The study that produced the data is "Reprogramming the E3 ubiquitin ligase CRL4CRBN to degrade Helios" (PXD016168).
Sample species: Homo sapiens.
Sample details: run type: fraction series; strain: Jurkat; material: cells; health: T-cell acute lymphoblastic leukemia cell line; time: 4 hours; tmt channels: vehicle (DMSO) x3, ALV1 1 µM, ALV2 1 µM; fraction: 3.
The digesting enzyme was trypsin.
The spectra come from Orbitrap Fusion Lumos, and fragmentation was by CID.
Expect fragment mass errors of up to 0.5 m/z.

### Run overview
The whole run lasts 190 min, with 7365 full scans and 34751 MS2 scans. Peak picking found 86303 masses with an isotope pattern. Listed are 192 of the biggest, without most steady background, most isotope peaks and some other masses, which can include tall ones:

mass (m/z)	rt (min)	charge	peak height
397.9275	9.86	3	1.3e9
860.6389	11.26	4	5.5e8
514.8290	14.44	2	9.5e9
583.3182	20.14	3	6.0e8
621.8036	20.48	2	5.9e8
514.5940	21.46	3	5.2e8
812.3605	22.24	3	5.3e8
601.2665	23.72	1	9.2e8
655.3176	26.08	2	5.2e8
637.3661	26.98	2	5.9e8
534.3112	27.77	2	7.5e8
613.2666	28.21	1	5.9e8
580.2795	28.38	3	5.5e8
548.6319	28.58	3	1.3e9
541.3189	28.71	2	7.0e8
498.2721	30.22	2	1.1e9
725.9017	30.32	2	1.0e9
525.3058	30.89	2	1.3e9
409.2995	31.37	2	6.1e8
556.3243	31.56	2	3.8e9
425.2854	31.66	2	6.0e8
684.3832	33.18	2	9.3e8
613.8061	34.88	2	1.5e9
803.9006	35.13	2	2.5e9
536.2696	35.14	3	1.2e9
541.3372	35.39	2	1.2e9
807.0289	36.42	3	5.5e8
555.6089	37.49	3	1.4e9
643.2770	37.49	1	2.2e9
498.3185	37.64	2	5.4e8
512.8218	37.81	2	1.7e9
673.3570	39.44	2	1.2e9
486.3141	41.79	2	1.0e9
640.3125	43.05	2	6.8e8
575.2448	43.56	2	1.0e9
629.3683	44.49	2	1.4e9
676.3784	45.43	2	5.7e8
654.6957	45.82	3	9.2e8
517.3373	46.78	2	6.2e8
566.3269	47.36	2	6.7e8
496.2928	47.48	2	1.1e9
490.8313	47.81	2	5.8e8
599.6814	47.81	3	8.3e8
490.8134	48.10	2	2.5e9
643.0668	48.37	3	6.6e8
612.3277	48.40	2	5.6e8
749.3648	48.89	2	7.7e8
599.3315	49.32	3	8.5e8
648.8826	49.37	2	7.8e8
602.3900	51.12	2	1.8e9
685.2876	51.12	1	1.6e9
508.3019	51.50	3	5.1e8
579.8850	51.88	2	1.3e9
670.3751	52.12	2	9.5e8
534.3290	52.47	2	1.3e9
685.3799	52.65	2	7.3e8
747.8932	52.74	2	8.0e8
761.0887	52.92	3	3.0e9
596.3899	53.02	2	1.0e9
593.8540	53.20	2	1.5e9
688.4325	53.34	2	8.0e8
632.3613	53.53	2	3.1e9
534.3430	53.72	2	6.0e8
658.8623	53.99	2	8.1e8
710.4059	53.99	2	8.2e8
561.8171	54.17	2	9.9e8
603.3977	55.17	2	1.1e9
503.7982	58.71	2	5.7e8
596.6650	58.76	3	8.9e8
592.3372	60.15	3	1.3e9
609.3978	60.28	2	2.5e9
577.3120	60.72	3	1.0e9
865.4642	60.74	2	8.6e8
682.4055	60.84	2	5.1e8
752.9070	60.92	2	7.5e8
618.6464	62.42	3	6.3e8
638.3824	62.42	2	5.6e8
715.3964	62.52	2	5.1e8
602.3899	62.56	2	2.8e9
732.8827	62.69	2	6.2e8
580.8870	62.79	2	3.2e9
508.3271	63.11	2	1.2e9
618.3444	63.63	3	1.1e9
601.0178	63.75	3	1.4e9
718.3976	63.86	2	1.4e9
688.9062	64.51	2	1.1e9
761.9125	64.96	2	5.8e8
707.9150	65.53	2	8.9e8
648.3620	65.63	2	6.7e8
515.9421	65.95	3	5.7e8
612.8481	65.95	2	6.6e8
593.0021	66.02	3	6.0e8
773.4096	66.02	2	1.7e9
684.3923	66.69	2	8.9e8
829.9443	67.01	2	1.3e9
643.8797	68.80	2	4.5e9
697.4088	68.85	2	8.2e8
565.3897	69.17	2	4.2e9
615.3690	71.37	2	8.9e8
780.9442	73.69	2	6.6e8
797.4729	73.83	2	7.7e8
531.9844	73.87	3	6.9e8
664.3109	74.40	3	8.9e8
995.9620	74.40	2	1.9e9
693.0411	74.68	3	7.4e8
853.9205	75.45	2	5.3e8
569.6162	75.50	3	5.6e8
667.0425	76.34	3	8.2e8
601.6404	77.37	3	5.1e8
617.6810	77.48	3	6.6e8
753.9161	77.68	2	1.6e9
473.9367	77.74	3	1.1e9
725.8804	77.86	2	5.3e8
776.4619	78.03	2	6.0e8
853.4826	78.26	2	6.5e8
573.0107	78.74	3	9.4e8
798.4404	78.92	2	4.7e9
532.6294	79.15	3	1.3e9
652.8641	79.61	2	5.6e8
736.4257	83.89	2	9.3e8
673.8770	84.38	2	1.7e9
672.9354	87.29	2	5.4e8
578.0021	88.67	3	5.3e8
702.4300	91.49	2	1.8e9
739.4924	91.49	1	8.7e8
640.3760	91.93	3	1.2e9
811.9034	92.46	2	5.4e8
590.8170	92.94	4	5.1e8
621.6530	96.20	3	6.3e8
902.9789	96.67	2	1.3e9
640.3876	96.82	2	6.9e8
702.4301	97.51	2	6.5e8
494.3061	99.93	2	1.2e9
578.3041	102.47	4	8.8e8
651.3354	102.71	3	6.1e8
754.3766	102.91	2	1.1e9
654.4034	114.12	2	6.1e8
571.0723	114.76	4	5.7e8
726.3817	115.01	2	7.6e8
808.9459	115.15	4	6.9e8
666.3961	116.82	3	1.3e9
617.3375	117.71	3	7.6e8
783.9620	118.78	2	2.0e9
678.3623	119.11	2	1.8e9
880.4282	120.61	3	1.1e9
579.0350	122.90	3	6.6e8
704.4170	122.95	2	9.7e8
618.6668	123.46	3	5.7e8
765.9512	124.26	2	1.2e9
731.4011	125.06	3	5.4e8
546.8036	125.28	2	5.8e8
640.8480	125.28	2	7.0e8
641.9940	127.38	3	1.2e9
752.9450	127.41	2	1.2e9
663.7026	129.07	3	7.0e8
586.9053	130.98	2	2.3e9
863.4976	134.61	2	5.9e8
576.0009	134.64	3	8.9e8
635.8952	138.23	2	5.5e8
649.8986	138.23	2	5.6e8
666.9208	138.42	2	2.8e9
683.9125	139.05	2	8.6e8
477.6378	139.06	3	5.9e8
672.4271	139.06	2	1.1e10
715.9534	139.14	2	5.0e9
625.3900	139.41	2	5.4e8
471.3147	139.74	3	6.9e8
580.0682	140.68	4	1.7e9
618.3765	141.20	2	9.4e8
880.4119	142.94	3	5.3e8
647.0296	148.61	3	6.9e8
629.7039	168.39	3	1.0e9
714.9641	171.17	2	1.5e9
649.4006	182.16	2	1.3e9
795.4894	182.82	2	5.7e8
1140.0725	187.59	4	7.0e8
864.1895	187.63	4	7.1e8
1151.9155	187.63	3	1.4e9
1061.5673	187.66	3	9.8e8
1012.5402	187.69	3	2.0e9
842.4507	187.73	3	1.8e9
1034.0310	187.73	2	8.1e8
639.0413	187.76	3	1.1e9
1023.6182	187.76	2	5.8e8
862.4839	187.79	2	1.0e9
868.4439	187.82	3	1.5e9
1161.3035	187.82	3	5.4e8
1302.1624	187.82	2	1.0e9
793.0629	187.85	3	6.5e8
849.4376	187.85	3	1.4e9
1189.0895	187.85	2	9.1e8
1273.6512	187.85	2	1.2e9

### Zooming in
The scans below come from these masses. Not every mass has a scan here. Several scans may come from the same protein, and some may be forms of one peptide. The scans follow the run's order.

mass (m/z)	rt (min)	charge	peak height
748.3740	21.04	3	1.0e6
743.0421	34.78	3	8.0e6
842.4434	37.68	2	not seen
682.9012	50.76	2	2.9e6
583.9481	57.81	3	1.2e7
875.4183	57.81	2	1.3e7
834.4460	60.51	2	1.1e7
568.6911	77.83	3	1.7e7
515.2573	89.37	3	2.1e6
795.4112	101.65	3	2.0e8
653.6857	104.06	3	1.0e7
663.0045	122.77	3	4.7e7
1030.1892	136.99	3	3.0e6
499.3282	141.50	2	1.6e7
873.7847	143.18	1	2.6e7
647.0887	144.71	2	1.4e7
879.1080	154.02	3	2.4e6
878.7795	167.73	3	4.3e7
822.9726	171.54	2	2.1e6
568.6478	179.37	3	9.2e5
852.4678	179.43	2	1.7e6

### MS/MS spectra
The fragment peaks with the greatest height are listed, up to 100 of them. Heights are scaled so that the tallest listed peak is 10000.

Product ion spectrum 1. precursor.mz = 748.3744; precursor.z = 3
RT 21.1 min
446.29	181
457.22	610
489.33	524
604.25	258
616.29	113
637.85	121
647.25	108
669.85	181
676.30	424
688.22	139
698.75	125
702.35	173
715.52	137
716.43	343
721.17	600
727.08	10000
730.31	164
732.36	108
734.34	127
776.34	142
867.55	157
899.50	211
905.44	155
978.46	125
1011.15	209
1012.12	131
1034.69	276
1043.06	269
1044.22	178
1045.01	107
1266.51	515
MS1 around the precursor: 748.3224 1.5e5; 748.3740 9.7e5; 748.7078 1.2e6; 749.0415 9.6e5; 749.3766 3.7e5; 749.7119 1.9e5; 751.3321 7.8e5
Match: [TMT6plex]-K[TMT6plex]M[Oxidation]QDTMEENSESALR (fair); [TMT6plex]-K[TMT6plex]MQDTM[Oxidation]EENSESALR (speculative)
Same sequence; the site is what is uncertain.
Interpreted peaks, assuming the first:
489.33: b4^2+
716.43: b2-18
776.34: y7
899.50: b11^2+
905.44: y8
1266.51: y11

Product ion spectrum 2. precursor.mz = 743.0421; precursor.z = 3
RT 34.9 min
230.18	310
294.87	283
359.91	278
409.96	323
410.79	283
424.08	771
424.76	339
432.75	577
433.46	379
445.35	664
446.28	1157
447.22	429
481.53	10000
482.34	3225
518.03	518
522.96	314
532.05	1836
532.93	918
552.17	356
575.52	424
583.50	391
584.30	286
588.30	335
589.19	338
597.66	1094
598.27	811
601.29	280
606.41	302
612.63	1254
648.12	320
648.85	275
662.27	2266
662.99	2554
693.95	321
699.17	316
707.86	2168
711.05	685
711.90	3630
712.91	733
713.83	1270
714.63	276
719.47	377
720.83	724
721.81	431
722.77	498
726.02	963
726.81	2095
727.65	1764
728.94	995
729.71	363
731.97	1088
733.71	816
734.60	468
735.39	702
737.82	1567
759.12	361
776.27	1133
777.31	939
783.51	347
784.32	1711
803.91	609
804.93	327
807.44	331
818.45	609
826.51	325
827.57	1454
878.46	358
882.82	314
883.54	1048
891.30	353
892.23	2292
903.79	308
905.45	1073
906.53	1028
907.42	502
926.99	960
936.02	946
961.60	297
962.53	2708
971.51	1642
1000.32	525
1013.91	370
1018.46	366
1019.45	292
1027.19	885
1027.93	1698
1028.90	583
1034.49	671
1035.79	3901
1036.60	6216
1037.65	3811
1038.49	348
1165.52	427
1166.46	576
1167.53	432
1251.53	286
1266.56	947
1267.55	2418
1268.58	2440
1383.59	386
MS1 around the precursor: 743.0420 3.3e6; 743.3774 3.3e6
Match: [TMT6plex]-K[TMT6plex]MQDTMEENSESALR (firm)
Interpreted peaks:
446.28: y4
447.22: y4 isotope
481.53: b4^2+
532.05: b5^2+
597.66: b6^2+
662.27: y6
726.81: b8^2+
776.27: y7
783.51: b9^2+
905.45: y8
1027.19: b14^2+
1034.49: y9
1165.52: y10
1266.56: y11

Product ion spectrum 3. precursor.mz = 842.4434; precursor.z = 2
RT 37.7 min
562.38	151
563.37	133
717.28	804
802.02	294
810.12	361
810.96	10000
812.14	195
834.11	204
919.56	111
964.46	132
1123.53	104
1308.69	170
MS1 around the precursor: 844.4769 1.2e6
Match: [TMT6plex]-M[Oxidation]TSGVSQGEWK[TMT6plex] (tentative)
Interpreted peaks:
562.38: y2
1308.69: b10

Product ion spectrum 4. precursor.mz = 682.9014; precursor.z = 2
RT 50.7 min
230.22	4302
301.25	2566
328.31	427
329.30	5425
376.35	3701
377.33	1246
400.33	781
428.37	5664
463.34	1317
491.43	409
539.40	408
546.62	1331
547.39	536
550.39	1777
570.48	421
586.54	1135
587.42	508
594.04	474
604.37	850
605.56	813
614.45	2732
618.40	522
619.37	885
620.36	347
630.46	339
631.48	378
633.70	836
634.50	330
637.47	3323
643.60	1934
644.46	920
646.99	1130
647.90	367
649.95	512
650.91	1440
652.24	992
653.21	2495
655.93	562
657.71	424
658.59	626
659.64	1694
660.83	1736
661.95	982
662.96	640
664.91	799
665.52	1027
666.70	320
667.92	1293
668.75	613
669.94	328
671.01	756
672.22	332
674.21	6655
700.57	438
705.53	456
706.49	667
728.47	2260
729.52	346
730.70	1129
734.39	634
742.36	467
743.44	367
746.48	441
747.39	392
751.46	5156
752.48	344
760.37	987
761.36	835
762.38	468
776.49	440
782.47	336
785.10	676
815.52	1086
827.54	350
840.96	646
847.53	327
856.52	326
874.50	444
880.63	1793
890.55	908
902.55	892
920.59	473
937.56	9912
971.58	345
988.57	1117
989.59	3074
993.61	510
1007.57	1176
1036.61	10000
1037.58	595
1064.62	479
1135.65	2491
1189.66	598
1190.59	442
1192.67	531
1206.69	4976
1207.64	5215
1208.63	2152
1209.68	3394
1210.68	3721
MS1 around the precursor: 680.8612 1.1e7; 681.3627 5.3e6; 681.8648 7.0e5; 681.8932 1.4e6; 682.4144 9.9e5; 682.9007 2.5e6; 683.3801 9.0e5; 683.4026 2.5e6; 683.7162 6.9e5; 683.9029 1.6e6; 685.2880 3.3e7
Match: [TMT6plex]-VVWNSSSK[TMT6plex] (firm)
Interpreted peaks:
301.25: a1
329.30: b1
376.35: y1
377.33: y1 isotope
400.33: a2
428.37: b2
463.34: y2
550.39: y3
586.54: a3
614.45: b3
619.37: y4-18
637.47: y4
674.21: prec-18^2+
728.47: b4
729.52: b4 isotope
751.46: y5
752.48: y5 isotope
815.52: b5
902.55: b6
920.59: y6-17
937.56: y6
971.58: b7-18
989.59: b7
1036.61: y7
1037.58: y7 isotope

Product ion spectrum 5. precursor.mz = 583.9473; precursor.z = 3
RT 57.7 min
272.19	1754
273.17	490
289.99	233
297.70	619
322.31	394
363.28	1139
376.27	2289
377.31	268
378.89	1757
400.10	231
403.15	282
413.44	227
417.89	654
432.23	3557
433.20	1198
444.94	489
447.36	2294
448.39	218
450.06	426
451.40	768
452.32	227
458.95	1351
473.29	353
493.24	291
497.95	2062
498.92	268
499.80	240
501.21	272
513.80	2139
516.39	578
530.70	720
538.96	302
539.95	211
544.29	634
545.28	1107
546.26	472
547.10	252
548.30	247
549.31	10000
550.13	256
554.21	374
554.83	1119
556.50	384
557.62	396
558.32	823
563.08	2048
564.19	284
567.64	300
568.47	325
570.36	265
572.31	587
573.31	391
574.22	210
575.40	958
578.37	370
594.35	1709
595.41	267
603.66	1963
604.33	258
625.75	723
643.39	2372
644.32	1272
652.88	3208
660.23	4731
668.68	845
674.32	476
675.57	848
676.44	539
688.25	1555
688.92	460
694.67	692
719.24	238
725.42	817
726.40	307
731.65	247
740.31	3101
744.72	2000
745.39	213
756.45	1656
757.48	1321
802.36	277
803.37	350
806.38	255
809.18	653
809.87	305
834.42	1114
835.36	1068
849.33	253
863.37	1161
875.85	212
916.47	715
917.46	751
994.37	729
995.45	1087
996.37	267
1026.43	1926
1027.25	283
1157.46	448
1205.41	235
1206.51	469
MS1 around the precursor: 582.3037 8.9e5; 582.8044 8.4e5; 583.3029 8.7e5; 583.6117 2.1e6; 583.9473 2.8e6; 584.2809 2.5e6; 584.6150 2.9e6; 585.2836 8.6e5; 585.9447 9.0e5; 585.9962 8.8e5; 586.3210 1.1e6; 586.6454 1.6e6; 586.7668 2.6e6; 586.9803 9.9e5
Match: [TMT6plex]-EGQVLC[Carbamidomethyl]C[Carbamidomethyl]ELC[Carbamidomethyl]PR (firm)
Interpreted peaks:
272.19: y2
378.89: b5^2+
417.89: y6^2+
432.23: y3
433.20: y3 isotope
458.95: b6^2+
497.95: y7^2+
516.39: a3
544.29: b3
545.28: y4
546.26: y4 isotope
594.35: b8-18^2+
603.66: y9^2+ or b8^2+
643.39: b4
644.32: b4 isotope
660.23: b9^2+
674.32: y5
740.31: b10^2+
756.45: b5
834.42: y6
916.47: b6
994.37: y7
1206.51: y9

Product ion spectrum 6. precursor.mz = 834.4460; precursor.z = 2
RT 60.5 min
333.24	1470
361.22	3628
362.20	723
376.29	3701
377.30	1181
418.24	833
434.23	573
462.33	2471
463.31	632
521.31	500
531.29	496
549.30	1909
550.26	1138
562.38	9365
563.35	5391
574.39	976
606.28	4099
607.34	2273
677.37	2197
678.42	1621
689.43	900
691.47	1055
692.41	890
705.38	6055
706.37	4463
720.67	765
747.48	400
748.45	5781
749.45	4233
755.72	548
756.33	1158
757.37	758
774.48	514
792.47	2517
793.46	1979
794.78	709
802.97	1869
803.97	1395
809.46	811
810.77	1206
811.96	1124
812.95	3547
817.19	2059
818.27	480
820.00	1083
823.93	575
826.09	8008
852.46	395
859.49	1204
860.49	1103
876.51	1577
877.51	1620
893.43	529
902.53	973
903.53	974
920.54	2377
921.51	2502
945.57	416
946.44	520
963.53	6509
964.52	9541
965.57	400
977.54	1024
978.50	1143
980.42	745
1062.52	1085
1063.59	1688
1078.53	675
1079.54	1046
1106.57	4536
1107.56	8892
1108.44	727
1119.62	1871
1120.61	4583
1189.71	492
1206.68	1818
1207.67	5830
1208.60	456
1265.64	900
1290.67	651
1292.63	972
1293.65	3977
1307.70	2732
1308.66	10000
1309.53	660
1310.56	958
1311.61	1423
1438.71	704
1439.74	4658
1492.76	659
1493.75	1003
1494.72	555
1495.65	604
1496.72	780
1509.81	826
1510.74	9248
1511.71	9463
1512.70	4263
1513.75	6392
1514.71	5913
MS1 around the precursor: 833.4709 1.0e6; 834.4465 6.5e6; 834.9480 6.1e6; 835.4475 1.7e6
Match: [TMT6plex]-MTSGVSQGEWK[TMT6plex] (firm)
Interpreted peaks:
333.24: a1
361.22: b1
362.20: b1 isotope
376.29: y1
377.30: y1 isotope
434.23: a2
462.33: b2
463.31: b2 isotope
521.31: a3
531.29: b3-18
549.30: b3
562.38: y2
606.28: b4
677.37: a5
691.47: y3
705.38: b5
748.45: y4
774.48: b6-18
792.47: b6
859.49: y5-17
876.51: y5
902.53: b7-18
903.53: b7-17
920.54: b7
945.57: y6-18
946.44: y6-17
963.53: y6
977.54: b8
1062.52: y7
1078.53: a9
1106.57: b9
1119.62: y8
1189.71: y9-17
1206.68: y9
1290.67: y10-17
1292.63: b10
1307.70: y10

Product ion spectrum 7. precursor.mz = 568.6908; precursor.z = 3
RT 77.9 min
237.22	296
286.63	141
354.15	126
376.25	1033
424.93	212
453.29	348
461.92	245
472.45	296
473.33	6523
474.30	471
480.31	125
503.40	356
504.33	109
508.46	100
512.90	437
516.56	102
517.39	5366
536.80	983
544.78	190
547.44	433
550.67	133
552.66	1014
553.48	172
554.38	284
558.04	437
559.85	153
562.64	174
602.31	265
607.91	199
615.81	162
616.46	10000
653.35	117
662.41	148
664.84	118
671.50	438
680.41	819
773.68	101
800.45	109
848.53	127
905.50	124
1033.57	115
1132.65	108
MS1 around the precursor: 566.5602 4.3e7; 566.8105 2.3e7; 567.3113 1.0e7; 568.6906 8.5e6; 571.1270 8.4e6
Match: [TMT6plex]-HLSLPAGQVVPK[TMT6plex] (firm)
Interpreted peaks:
237.22: y2^2+
376.25: y1
424.93: b6^2+
453.29: b7^2+
473.33: y2
474.30: y2 isotope
512.90: y8^2+
517.39: b8^2+
554.38: y3-18
558.04: b9-18^2+
616.46: b10^2+
671.50: y4
680.41: b4
848.53: b6

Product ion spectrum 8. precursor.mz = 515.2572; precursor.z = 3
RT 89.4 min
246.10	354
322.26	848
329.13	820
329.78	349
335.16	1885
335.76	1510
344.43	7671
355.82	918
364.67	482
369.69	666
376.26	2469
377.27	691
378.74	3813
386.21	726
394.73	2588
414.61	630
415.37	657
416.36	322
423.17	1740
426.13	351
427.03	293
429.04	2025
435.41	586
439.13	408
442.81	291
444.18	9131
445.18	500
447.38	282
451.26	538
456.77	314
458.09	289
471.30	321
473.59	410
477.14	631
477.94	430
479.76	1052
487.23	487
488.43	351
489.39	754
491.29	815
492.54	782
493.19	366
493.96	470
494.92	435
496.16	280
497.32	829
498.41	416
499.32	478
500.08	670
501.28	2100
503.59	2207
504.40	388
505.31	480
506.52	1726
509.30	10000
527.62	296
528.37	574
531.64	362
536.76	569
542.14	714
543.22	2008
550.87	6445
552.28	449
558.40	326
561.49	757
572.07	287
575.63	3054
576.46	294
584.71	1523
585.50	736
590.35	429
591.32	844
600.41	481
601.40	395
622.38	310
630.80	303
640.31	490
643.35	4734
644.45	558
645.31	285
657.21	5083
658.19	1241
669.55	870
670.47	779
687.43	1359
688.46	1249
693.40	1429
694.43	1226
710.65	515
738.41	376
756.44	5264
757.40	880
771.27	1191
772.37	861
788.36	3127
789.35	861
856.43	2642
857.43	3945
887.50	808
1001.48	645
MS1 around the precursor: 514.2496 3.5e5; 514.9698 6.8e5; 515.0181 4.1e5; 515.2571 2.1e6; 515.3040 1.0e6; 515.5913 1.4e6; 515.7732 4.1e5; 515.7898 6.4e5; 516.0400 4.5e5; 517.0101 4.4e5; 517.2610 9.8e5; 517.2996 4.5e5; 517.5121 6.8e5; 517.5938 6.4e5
Match: [TMT6plex]-GLNELMNVC[Carbamidomethyl]QH (firm)
Interpreted peaks:
329.13: y5^2+
378.74: b5^2+
394.73: y6^2+
426.13: y3-18
444.18: y3
445.18: y3 isotope
451.26: y7^2+
497.32: b3-17
501.28: b7^2+
509.30: prec-18^3+
543.22: y4
550.87: b8^2+
643.35: b4
644.45: b4 isotope
657.21: y5
658.19: y5 isotope
756.44: b5
757.40: b5 isotope
771.27: y6-17
788.36: y6
789.35: y6 isotope
887.50: b6
1001.48: b7

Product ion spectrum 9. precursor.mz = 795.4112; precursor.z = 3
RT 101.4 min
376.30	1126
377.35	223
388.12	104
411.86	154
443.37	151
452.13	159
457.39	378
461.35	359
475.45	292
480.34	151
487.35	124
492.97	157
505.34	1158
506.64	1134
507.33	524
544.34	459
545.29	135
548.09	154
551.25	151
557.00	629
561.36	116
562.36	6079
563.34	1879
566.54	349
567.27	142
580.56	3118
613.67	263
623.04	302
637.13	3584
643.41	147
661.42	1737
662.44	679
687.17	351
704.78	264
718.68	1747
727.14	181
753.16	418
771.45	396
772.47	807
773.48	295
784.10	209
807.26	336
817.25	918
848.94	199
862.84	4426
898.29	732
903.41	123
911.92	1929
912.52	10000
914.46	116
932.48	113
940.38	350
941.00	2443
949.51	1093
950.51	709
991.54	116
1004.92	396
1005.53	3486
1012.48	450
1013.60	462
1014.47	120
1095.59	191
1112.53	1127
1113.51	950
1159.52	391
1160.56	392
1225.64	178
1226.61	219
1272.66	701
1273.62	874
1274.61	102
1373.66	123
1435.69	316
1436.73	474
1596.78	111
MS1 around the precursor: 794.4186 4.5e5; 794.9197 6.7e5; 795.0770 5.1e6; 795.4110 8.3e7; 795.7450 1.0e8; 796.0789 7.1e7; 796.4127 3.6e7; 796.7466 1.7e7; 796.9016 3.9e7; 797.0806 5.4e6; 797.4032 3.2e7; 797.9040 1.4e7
Match: none found

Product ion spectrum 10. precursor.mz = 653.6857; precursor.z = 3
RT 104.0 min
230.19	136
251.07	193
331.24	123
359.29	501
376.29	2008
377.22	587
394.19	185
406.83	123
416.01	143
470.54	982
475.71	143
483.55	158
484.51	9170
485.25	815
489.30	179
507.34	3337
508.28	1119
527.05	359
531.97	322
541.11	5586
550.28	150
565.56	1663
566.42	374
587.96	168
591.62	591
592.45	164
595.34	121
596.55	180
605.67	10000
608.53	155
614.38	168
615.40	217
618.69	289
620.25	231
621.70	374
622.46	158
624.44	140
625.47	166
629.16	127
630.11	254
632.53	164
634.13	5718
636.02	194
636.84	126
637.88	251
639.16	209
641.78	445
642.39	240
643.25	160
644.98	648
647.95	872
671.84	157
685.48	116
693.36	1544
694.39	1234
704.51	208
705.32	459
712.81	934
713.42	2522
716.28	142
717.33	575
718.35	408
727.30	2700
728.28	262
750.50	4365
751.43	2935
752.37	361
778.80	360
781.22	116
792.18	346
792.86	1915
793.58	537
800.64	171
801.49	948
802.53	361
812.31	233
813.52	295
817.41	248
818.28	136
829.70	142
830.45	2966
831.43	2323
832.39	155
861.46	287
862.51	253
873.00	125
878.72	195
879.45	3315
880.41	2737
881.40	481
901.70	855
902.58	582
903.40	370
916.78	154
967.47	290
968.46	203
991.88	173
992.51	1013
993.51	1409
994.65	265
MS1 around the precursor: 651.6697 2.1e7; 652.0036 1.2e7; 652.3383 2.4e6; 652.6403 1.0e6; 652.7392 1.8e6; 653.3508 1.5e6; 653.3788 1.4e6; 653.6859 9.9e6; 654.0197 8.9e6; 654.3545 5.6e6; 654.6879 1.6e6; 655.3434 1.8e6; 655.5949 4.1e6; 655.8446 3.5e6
Match: [TMT6plex]-EPSSSLHLEGWMK[TMT6plex] (firm)
Interpreted peaks:
376.29: y1
377.22: y1 isotope
484.51: b7^2+
507.34: y2
508.28: y2 isotope
541.11: b8^2+
565.56: y7^2+
605.67: b9^2+
634.13: b10^2+
647.95: prec-18^3+
693.36: y3
717.33: b5
727.30: b11^2+
750.50: y4
792.86: b12^2+
830.45: b6
861.46: y5-18
879.45: y5
967.47: b7
968.46: b7 isotope
992.51: y6

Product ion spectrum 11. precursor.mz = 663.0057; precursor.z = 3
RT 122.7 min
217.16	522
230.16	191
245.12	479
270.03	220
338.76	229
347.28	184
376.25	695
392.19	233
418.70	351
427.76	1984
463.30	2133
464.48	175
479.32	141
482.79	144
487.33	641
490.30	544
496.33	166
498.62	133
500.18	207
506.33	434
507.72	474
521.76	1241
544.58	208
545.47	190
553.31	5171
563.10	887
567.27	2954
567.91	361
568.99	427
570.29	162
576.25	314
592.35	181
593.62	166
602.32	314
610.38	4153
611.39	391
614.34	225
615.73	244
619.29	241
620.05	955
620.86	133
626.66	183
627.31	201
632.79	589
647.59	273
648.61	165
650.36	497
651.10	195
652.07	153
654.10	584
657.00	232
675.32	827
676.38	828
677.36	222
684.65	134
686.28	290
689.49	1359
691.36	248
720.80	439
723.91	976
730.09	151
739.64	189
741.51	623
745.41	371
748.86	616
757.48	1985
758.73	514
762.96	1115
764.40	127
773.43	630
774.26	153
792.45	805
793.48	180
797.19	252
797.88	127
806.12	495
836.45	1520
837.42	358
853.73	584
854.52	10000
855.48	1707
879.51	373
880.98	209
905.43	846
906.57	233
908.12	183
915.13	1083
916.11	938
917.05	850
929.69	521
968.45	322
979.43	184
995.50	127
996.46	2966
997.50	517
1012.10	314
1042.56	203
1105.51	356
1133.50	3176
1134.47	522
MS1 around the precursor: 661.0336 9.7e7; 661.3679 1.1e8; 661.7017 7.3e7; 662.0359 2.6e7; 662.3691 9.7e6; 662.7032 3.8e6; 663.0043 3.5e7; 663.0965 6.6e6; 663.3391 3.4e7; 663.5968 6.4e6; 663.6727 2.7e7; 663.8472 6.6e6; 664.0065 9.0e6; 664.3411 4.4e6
Match: [TMT6plex]-FEGLC[Carbamidomethyl]C[Carbamidomethyl]HPFFSK[TMT6plex] (firm)
Interpreted peaks:
376.25: y1
427.76: y5^2+
463.30: y2
464.48: y2 isotope
506.33: b2
567.27: b7^2+ or y7-18^2+
610.38: y3
611.39: y3 isotope
676.38: b4
677.36: b4 isotope
689.49: b9^2+
741.51: y10^2+
757.48: y4
762.96: b10^2+
836.45: b5
854.52: y5
855.48: y5 isotope
996.46: b6
997.50: b6 isotope
1133.50: b7
1134.47: b7 isotope

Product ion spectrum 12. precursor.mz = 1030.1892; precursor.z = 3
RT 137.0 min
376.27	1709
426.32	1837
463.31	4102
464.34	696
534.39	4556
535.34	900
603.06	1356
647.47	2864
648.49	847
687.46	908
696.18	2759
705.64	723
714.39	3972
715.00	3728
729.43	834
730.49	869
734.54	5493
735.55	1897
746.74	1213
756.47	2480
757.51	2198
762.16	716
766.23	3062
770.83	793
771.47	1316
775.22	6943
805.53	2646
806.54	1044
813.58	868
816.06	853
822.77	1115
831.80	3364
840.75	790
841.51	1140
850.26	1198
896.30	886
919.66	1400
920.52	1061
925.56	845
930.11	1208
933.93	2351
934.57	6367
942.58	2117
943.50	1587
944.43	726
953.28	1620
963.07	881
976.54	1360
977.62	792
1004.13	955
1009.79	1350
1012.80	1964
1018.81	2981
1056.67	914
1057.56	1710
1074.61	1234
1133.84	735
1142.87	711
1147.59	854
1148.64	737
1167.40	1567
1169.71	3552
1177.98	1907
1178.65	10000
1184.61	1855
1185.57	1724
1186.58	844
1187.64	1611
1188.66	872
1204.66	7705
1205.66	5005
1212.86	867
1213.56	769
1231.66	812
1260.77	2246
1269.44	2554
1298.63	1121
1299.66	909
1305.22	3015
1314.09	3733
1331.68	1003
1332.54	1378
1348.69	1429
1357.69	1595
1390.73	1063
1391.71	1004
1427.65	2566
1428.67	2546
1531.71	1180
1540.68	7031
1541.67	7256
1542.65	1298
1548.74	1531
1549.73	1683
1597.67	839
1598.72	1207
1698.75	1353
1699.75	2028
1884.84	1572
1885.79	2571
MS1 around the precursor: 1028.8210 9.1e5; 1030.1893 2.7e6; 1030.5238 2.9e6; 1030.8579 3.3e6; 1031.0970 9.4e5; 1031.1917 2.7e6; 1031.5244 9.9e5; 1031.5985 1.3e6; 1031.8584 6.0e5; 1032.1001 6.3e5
Match: [TMT6plex]-PVSGWGEGGQNEIGTWGNGGNASLASK[TMT6plex] (firm)
Interpreted peaks:
376.27: y1
426.32: b2
463.31: y2
464.34: y2 isotope
534.39: y3
535.34: y3 isotope
603.06: y11^2+
647.47: y4
648.49: y4 isotope
714.39: b12^2+
734.54: y5
735.55: y5 isotope
746.74: y13^2+
756.47: b5
762.16: b13-18^2+
770.83: b13^2+
775.22: y14^2+
805.53: y6
806.54: y6 isotope
813.58: b6
831.80: y15^2+
850.26: b15^2+
896.30: y16^2+
919.66: y7
933.93: b16-18^2+
942.58: b7
943.50: b7 isotope
953.28: y17^2+
976.54: y8
977.62: y8 isotope
1056.67: b9
1133.84: b21-18^2+
1142.87: b21^2+
1147.59: y10
1148.64: y10 isotope
1167.40: y22^2+
1177.98: b22^2+
1184.61: b10
1185.57: b10 isotope
1187.64: y11-17
1188.66: y11-17 isotope
1204.66: y11
1205.66: y11 isotope
1298.63: b11
1299.66: b11 isotope
1314.09: b25^2+
1390.73: y12
1391.71: y12 isotope
1427.65: b12
1428.67: b12 isotope
1540.68: b13
1541.67: b13 isotope
1548.74: y14
1549.73: y14 isotope
1597.67: b14
1698.75: b15
1884.84: b16

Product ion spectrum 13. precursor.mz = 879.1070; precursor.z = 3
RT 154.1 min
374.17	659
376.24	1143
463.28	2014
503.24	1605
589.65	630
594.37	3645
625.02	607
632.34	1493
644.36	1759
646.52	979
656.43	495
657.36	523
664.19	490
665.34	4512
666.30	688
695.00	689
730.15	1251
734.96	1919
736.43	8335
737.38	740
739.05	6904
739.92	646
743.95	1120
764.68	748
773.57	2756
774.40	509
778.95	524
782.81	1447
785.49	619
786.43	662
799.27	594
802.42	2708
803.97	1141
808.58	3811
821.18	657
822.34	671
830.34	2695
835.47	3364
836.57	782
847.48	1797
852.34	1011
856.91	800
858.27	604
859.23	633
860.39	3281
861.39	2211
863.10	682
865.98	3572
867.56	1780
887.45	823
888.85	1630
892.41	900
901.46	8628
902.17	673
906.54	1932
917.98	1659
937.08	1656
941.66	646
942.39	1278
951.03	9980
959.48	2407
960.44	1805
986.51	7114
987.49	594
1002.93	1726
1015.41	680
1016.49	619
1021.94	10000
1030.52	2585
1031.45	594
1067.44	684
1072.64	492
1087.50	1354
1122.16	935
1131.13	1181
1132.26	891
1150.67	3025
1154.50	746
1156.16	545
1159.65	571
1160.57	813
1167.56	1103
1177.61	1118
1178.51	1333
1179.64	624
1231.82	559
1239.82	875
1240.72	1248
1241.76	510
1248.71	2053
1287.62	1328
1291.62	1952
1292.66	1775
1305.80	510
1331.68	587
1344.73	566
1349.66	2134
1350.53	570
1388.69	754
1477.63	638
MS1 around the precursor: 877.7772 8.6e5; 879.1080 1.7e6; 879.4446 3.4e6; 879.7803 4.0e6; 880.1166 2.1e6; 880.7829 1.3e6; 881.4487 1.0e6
Match: [TMT6plex]-LQN[Deamidated]AENDYINASLVDIEEAQR (tentative); [TMT6plex]-LQNAEN[Deamidated]DYINASLVDIEEAQR (speculative); [TMT6plex]-LQ[Deamidated]NAENDYINASLVDIEEAQR (speculative)
Same sequence; the site is what is uncertain.
Interpreted peaks, assuming the first:
374.17: y3
503.24: y4
632.34: y5
657.36: b4
739.05: b11^2+
773.57: b12-18^2+
782.81: b12^2+
786.43: b5
860.39: y7
861.39: y7 isotope
888.85: b14^2+
937.08: b15-18^2+
942.39: y8-17
959.48: y8
960.44: y8 isotope
1002.93: b16^2+
1015.41: b7
1072.64: y9
1159.65: y10
1160.57: b8-18
1167.56: b19^2+
1178.51: b8
1179.64: b8 isotope
1291.62: b9
1292.66: b9 isotope
1344.73: y12
1388.69: b10-17

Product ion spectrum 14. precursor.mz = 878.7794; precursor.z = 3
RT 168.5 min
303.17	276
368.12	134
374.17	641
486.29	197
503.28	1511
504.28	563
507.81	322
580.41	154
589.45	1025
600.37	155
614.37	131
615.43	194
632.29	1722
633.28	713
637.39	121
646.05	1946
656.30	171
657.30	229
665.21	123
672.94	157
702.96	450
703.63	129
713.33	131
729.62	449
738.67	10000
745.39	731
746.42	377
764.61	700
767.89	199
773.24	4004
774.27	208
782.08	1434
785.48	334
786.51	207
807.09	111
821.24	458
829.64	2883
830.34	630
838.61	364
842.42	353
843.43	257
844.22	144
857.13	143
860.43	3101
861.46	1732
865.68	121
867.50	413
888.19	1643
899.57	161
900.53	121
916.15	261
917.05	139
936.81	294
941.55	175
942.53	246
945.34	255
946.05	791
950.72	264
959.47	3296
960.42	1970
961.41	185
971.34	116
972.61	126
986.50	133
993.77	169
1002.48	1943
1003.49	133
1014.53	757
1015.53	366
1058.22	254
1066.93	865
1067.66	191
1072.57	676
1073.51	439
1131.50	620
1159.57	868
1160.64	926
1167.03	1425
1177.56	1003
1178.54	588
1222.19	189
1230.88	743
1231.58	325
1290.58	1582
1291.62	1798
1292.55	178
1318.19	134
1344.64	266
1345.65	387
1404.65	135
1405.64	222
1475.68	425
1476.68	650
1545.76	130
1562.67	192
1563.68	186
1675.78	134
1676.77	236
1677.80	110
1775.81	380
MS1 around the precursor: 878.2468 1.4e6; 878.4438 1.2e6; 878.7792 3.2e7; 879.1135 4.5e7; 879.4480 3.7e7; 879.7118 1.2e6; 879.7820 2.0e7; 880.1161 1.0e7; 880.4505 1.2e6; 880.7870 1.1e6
Match: [TMT6plex]-LQNAENDYINASLVDIEEAQR (firm)
Interpreted peaks:
303.17: y2
374.17: y3
503.28: y4
504.28: y4 isotope
589.45: b8^2+
632.29: y5
633.28: y5 isotope
646.05: b9^2+
702.96: b10^2+
738.67: b11^2+
745.39: y6
746.42: y6 isotope
773.24: b12-18^2+
782.08: b12^2+
785.48: b5
786.51: b5 isotope
829.64: b13-18^2+
838.61: b13^2+
842.42: y7-18
860.43: y7
861.46: y7 isotope
888.19: b14^2+
942.53: y8-17
959.47: y8
960.42: y8 isotope
1002.48: b16^2+
1014.53: b7
1015.53: b7 isotope
1066.93: b17^2+
1072.57: y9
1159.57: y10 or b8-18
1160.64: b8-17
1167.03: b19^2+
1177.56: b8
1178.54: b8 isotope
1290.58: b9
1344.64: y12
1404.65: b10
1475.68: b11

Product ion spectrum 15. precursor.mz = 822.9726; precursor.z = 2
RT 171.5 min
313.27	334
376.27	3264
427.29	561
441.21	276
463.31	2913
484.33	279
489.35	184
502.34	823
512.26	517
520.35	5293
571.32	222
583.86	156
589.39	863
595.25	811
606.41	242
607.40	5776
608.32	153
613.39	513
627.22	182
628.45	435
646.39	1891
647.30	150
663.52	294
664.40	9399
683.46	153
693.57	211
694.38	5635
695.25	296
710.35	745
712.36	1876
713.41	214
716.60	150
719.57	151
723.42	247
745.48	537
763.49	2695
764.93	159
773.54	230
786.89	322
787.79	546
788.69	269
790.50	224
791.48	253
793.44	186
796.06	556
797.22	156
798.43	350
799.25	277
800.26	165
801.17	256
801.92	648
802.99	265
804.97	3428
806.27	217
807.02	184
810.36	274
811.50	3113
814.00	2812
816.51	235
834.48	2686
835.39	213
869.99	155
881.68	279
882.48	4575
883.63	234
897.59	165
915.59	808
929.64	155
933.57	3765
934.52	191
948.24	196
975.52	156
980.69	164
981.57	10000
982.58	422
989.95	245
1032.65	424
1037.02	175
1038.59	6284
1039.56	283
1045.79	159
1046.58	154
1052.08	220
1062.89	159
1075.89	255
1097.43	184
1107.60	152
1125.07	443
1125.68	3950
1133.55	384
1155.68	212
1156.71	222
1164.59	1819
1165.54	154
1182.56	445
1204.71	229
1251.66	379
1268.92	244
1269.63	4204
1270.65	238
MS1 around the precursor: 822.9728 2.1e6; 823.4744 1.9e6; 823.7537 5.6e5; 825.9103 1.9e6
Match: [TMT6plex]-NLGAPEGIGSGSK[TMT6plex] (fair)
Interpreted peaks:
376.27: y1
463.31: y2
502.34: y3-18
520.35: y3
589.39: y4-18
595.25: y11^2+
607.40: y4
608.32: y4 isotope
646.39: y5-18
664.40: y5
811.50: b6
814.00: prec-18^2+
816.51: y7-18
834.48: y7
835.39: y7 isotope
981.57: b8
982.58: b8 isotope
1038.59: b9
1039.56: b9 isotope
1125.68: b10
1164.59: b11-18
1182.56: b11
1251.66: b12-18
1269.63: b12
1270.65: b12 isotope

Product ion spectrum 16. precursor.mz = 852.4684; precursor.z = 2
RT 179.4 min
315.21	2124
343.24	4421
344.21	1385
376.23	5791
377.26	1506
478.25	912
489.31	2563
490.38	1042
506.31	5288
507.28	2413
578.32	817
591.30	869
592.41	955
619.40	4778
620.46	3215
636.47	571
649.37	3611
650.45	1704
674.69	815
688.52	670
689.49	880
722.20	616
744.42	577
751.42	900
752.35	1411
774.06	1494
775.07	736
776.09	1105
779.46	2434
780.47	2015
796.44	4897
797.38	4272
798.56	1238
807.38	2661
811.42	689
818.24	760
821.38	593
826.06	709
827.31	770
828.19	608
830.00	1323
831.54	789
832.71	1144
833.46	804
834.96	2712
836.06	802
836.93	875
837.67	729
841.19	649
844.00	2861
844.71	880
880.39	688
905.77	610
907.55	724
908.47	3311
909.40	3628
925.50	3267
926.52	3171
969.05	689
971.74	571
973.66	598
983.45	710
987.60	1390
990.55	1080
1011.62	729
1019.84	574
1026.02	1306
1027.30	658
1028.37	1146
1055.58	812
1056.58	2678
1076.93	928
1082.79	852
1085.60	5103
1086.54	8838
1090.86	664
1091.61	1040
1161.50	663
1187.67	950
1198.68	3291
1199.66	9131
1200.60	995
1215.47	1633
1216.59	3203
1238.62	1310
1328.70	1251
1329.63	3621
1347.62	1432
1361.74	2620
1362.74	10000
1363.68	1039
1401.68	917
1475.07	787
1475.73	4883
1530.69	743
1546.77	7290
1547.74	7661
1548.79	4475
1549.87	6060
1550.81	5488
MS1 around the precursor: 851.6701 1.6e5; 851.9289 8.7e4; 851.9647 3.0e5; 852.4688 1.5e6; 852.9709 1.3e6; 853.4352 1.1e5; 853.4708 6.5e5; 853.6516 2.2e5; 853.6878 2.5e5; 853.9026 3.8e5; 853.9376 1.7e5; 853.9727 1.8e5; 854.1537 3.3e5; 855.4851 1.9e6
Match: [TMT6plex]-LYLC[Carbamidomethyl]EFC[Carbamidomethyl]LK[TMT6plex] (firm)
Interpreted peaks:
315.21: a1
343.24: b1
376.23: y1
377.26: y1 isotope
478.25: a2
489.31: y2
490.38: y2 isotope
506.31: b2
507.28: b2 isotope
619.40: b3
649.37: y3
650.45: y3 isotope
751.42: a4
779.46: b4
796.44: y4
880.39: a5
907.55: y5-18
908.47: b5
925.50: y5
1055.58: b6
1085.60: y6
1198.68: y7
1215.47: b7
1328.70: b8
1361.74: y8

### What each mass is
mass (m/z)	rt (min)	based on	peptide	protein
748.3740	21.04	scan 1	[TMT6plex]-K[TMT6plex]M[Oxidation]QDTMEENSESALR (site uncertain)	PTPN2
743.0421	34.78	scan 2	[TMT6plex]-K[TMT6plex]MQDTMEENSESALR	PTPN2
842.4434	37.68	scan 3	[TMT6plex]-M[Oxidation]TSGVSQGEWK[TMT6plex] (uncertain)	TNRC6B, if the peptide is right
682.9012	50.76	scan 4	[TMT6plex]-VVWNSSSK[TMT6plex]	ZMYND8
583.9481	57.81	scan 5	[TMT6plex]-EGQVLC[Carbamidomethyl]C[Carbamidomethyl]ELC[Carbamidomethyl]PR	ZMYND8
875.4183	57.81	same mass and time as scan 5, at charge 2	[TMT6plex]-EGQVLC[Carbamidomethyl]C[Carbamidomethyl]ELC[Carbamidomethyl]PR	ZMYND8
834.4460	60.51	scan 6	[TMT6plex]-MTSGVSQGEWK[TMT6plex]	TNRC6B
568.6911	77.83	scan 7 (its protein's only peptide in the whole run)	[TMT6plex]-HLSLPAGQVVPK[TMT6plex]	HYCC2 (rests on one peptide)
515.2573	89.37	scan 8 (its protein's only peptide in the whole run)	[TMT6plex]-GLNELMNVC[Carbamidomethyl]QH	POLR1D (rests on one peptide)
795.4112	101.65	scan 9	unlabelled	-
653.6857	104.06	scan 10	[TMT6plex]-EPSSSLHLEGWMK[TMT6plex]	CIT
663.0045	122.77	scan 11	[TMT6plex]-FEGLC[Carbamidomethyl]C[Carbamidomethyl]HPFFSK[TMT6plex]	CIT
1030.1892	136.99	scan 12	[TMT6plex]-PVSGWGEGGQNEIGTWGNGGNASLASK[TMT6plex]	TNRC6B
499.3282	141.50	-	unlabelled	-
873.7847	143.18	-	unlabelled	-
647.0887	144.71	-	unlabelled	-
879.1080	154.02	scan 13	[TMT6plex]-LQN[Deamidated]AENDYINASLVDIEEAQR (site uncertain)	PTPN2
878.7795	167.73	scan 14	[TMT6plex]-LQNAENDYINASLVDIEEAQR	PTPN2
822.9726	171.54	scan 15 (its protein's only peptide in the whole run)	[TMT6plex]-NLGAPEGIGSGSK[TMT6plex] (uncertain)	IGFN1, if the peptide is right (rests on one peptide)
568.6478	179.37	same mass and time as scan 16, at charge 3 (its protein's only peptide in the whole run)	[TMT6plex]-LYLC[Carbamidomethyl]EFC[Carbamidomethyl]LK[TMT6plex]	KAT5 (or a close relative) (rests on one peptide)
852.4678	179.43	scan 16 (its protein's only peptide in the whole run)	[TMT6plex]-LYLC[Carbamidomethyl]EFC[Carbamidomethyl]LK[TMT6plex]	KAT5 (or a close relative) (rests on one peptide)

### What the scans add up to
- Scans 1, 2, 13 and 14: 2 peptides of Tyrosine-protein phosphatase non-receptor type 2 (PTPN2, P17706). These scans cover residues 61-81 and 336-350 of its 415 residues.
- Scans 4 and 5: 2 peptides of MYND-type zinc finger-containing chromatin reader ZMYND8 (ZMYND8, Q9ULU4). These scans cover residues 97-108 and 817-824 of its 1186 residues.
- Scans 6 and 12: 2 peptides of Trinucleotide repeat-containing gene 6B protein (TNRC6B, Q9UPQ9). These scans cover residues 502-512 and 768-794 of its 1833 residues. Scan 3 may belong here too.
- Scans 10 and 11: 2 peptides of Citron Rho-interacting kinase (CIT, O14578). These scans cover residues 351-362 and 1439-1451 of its 2027 residues.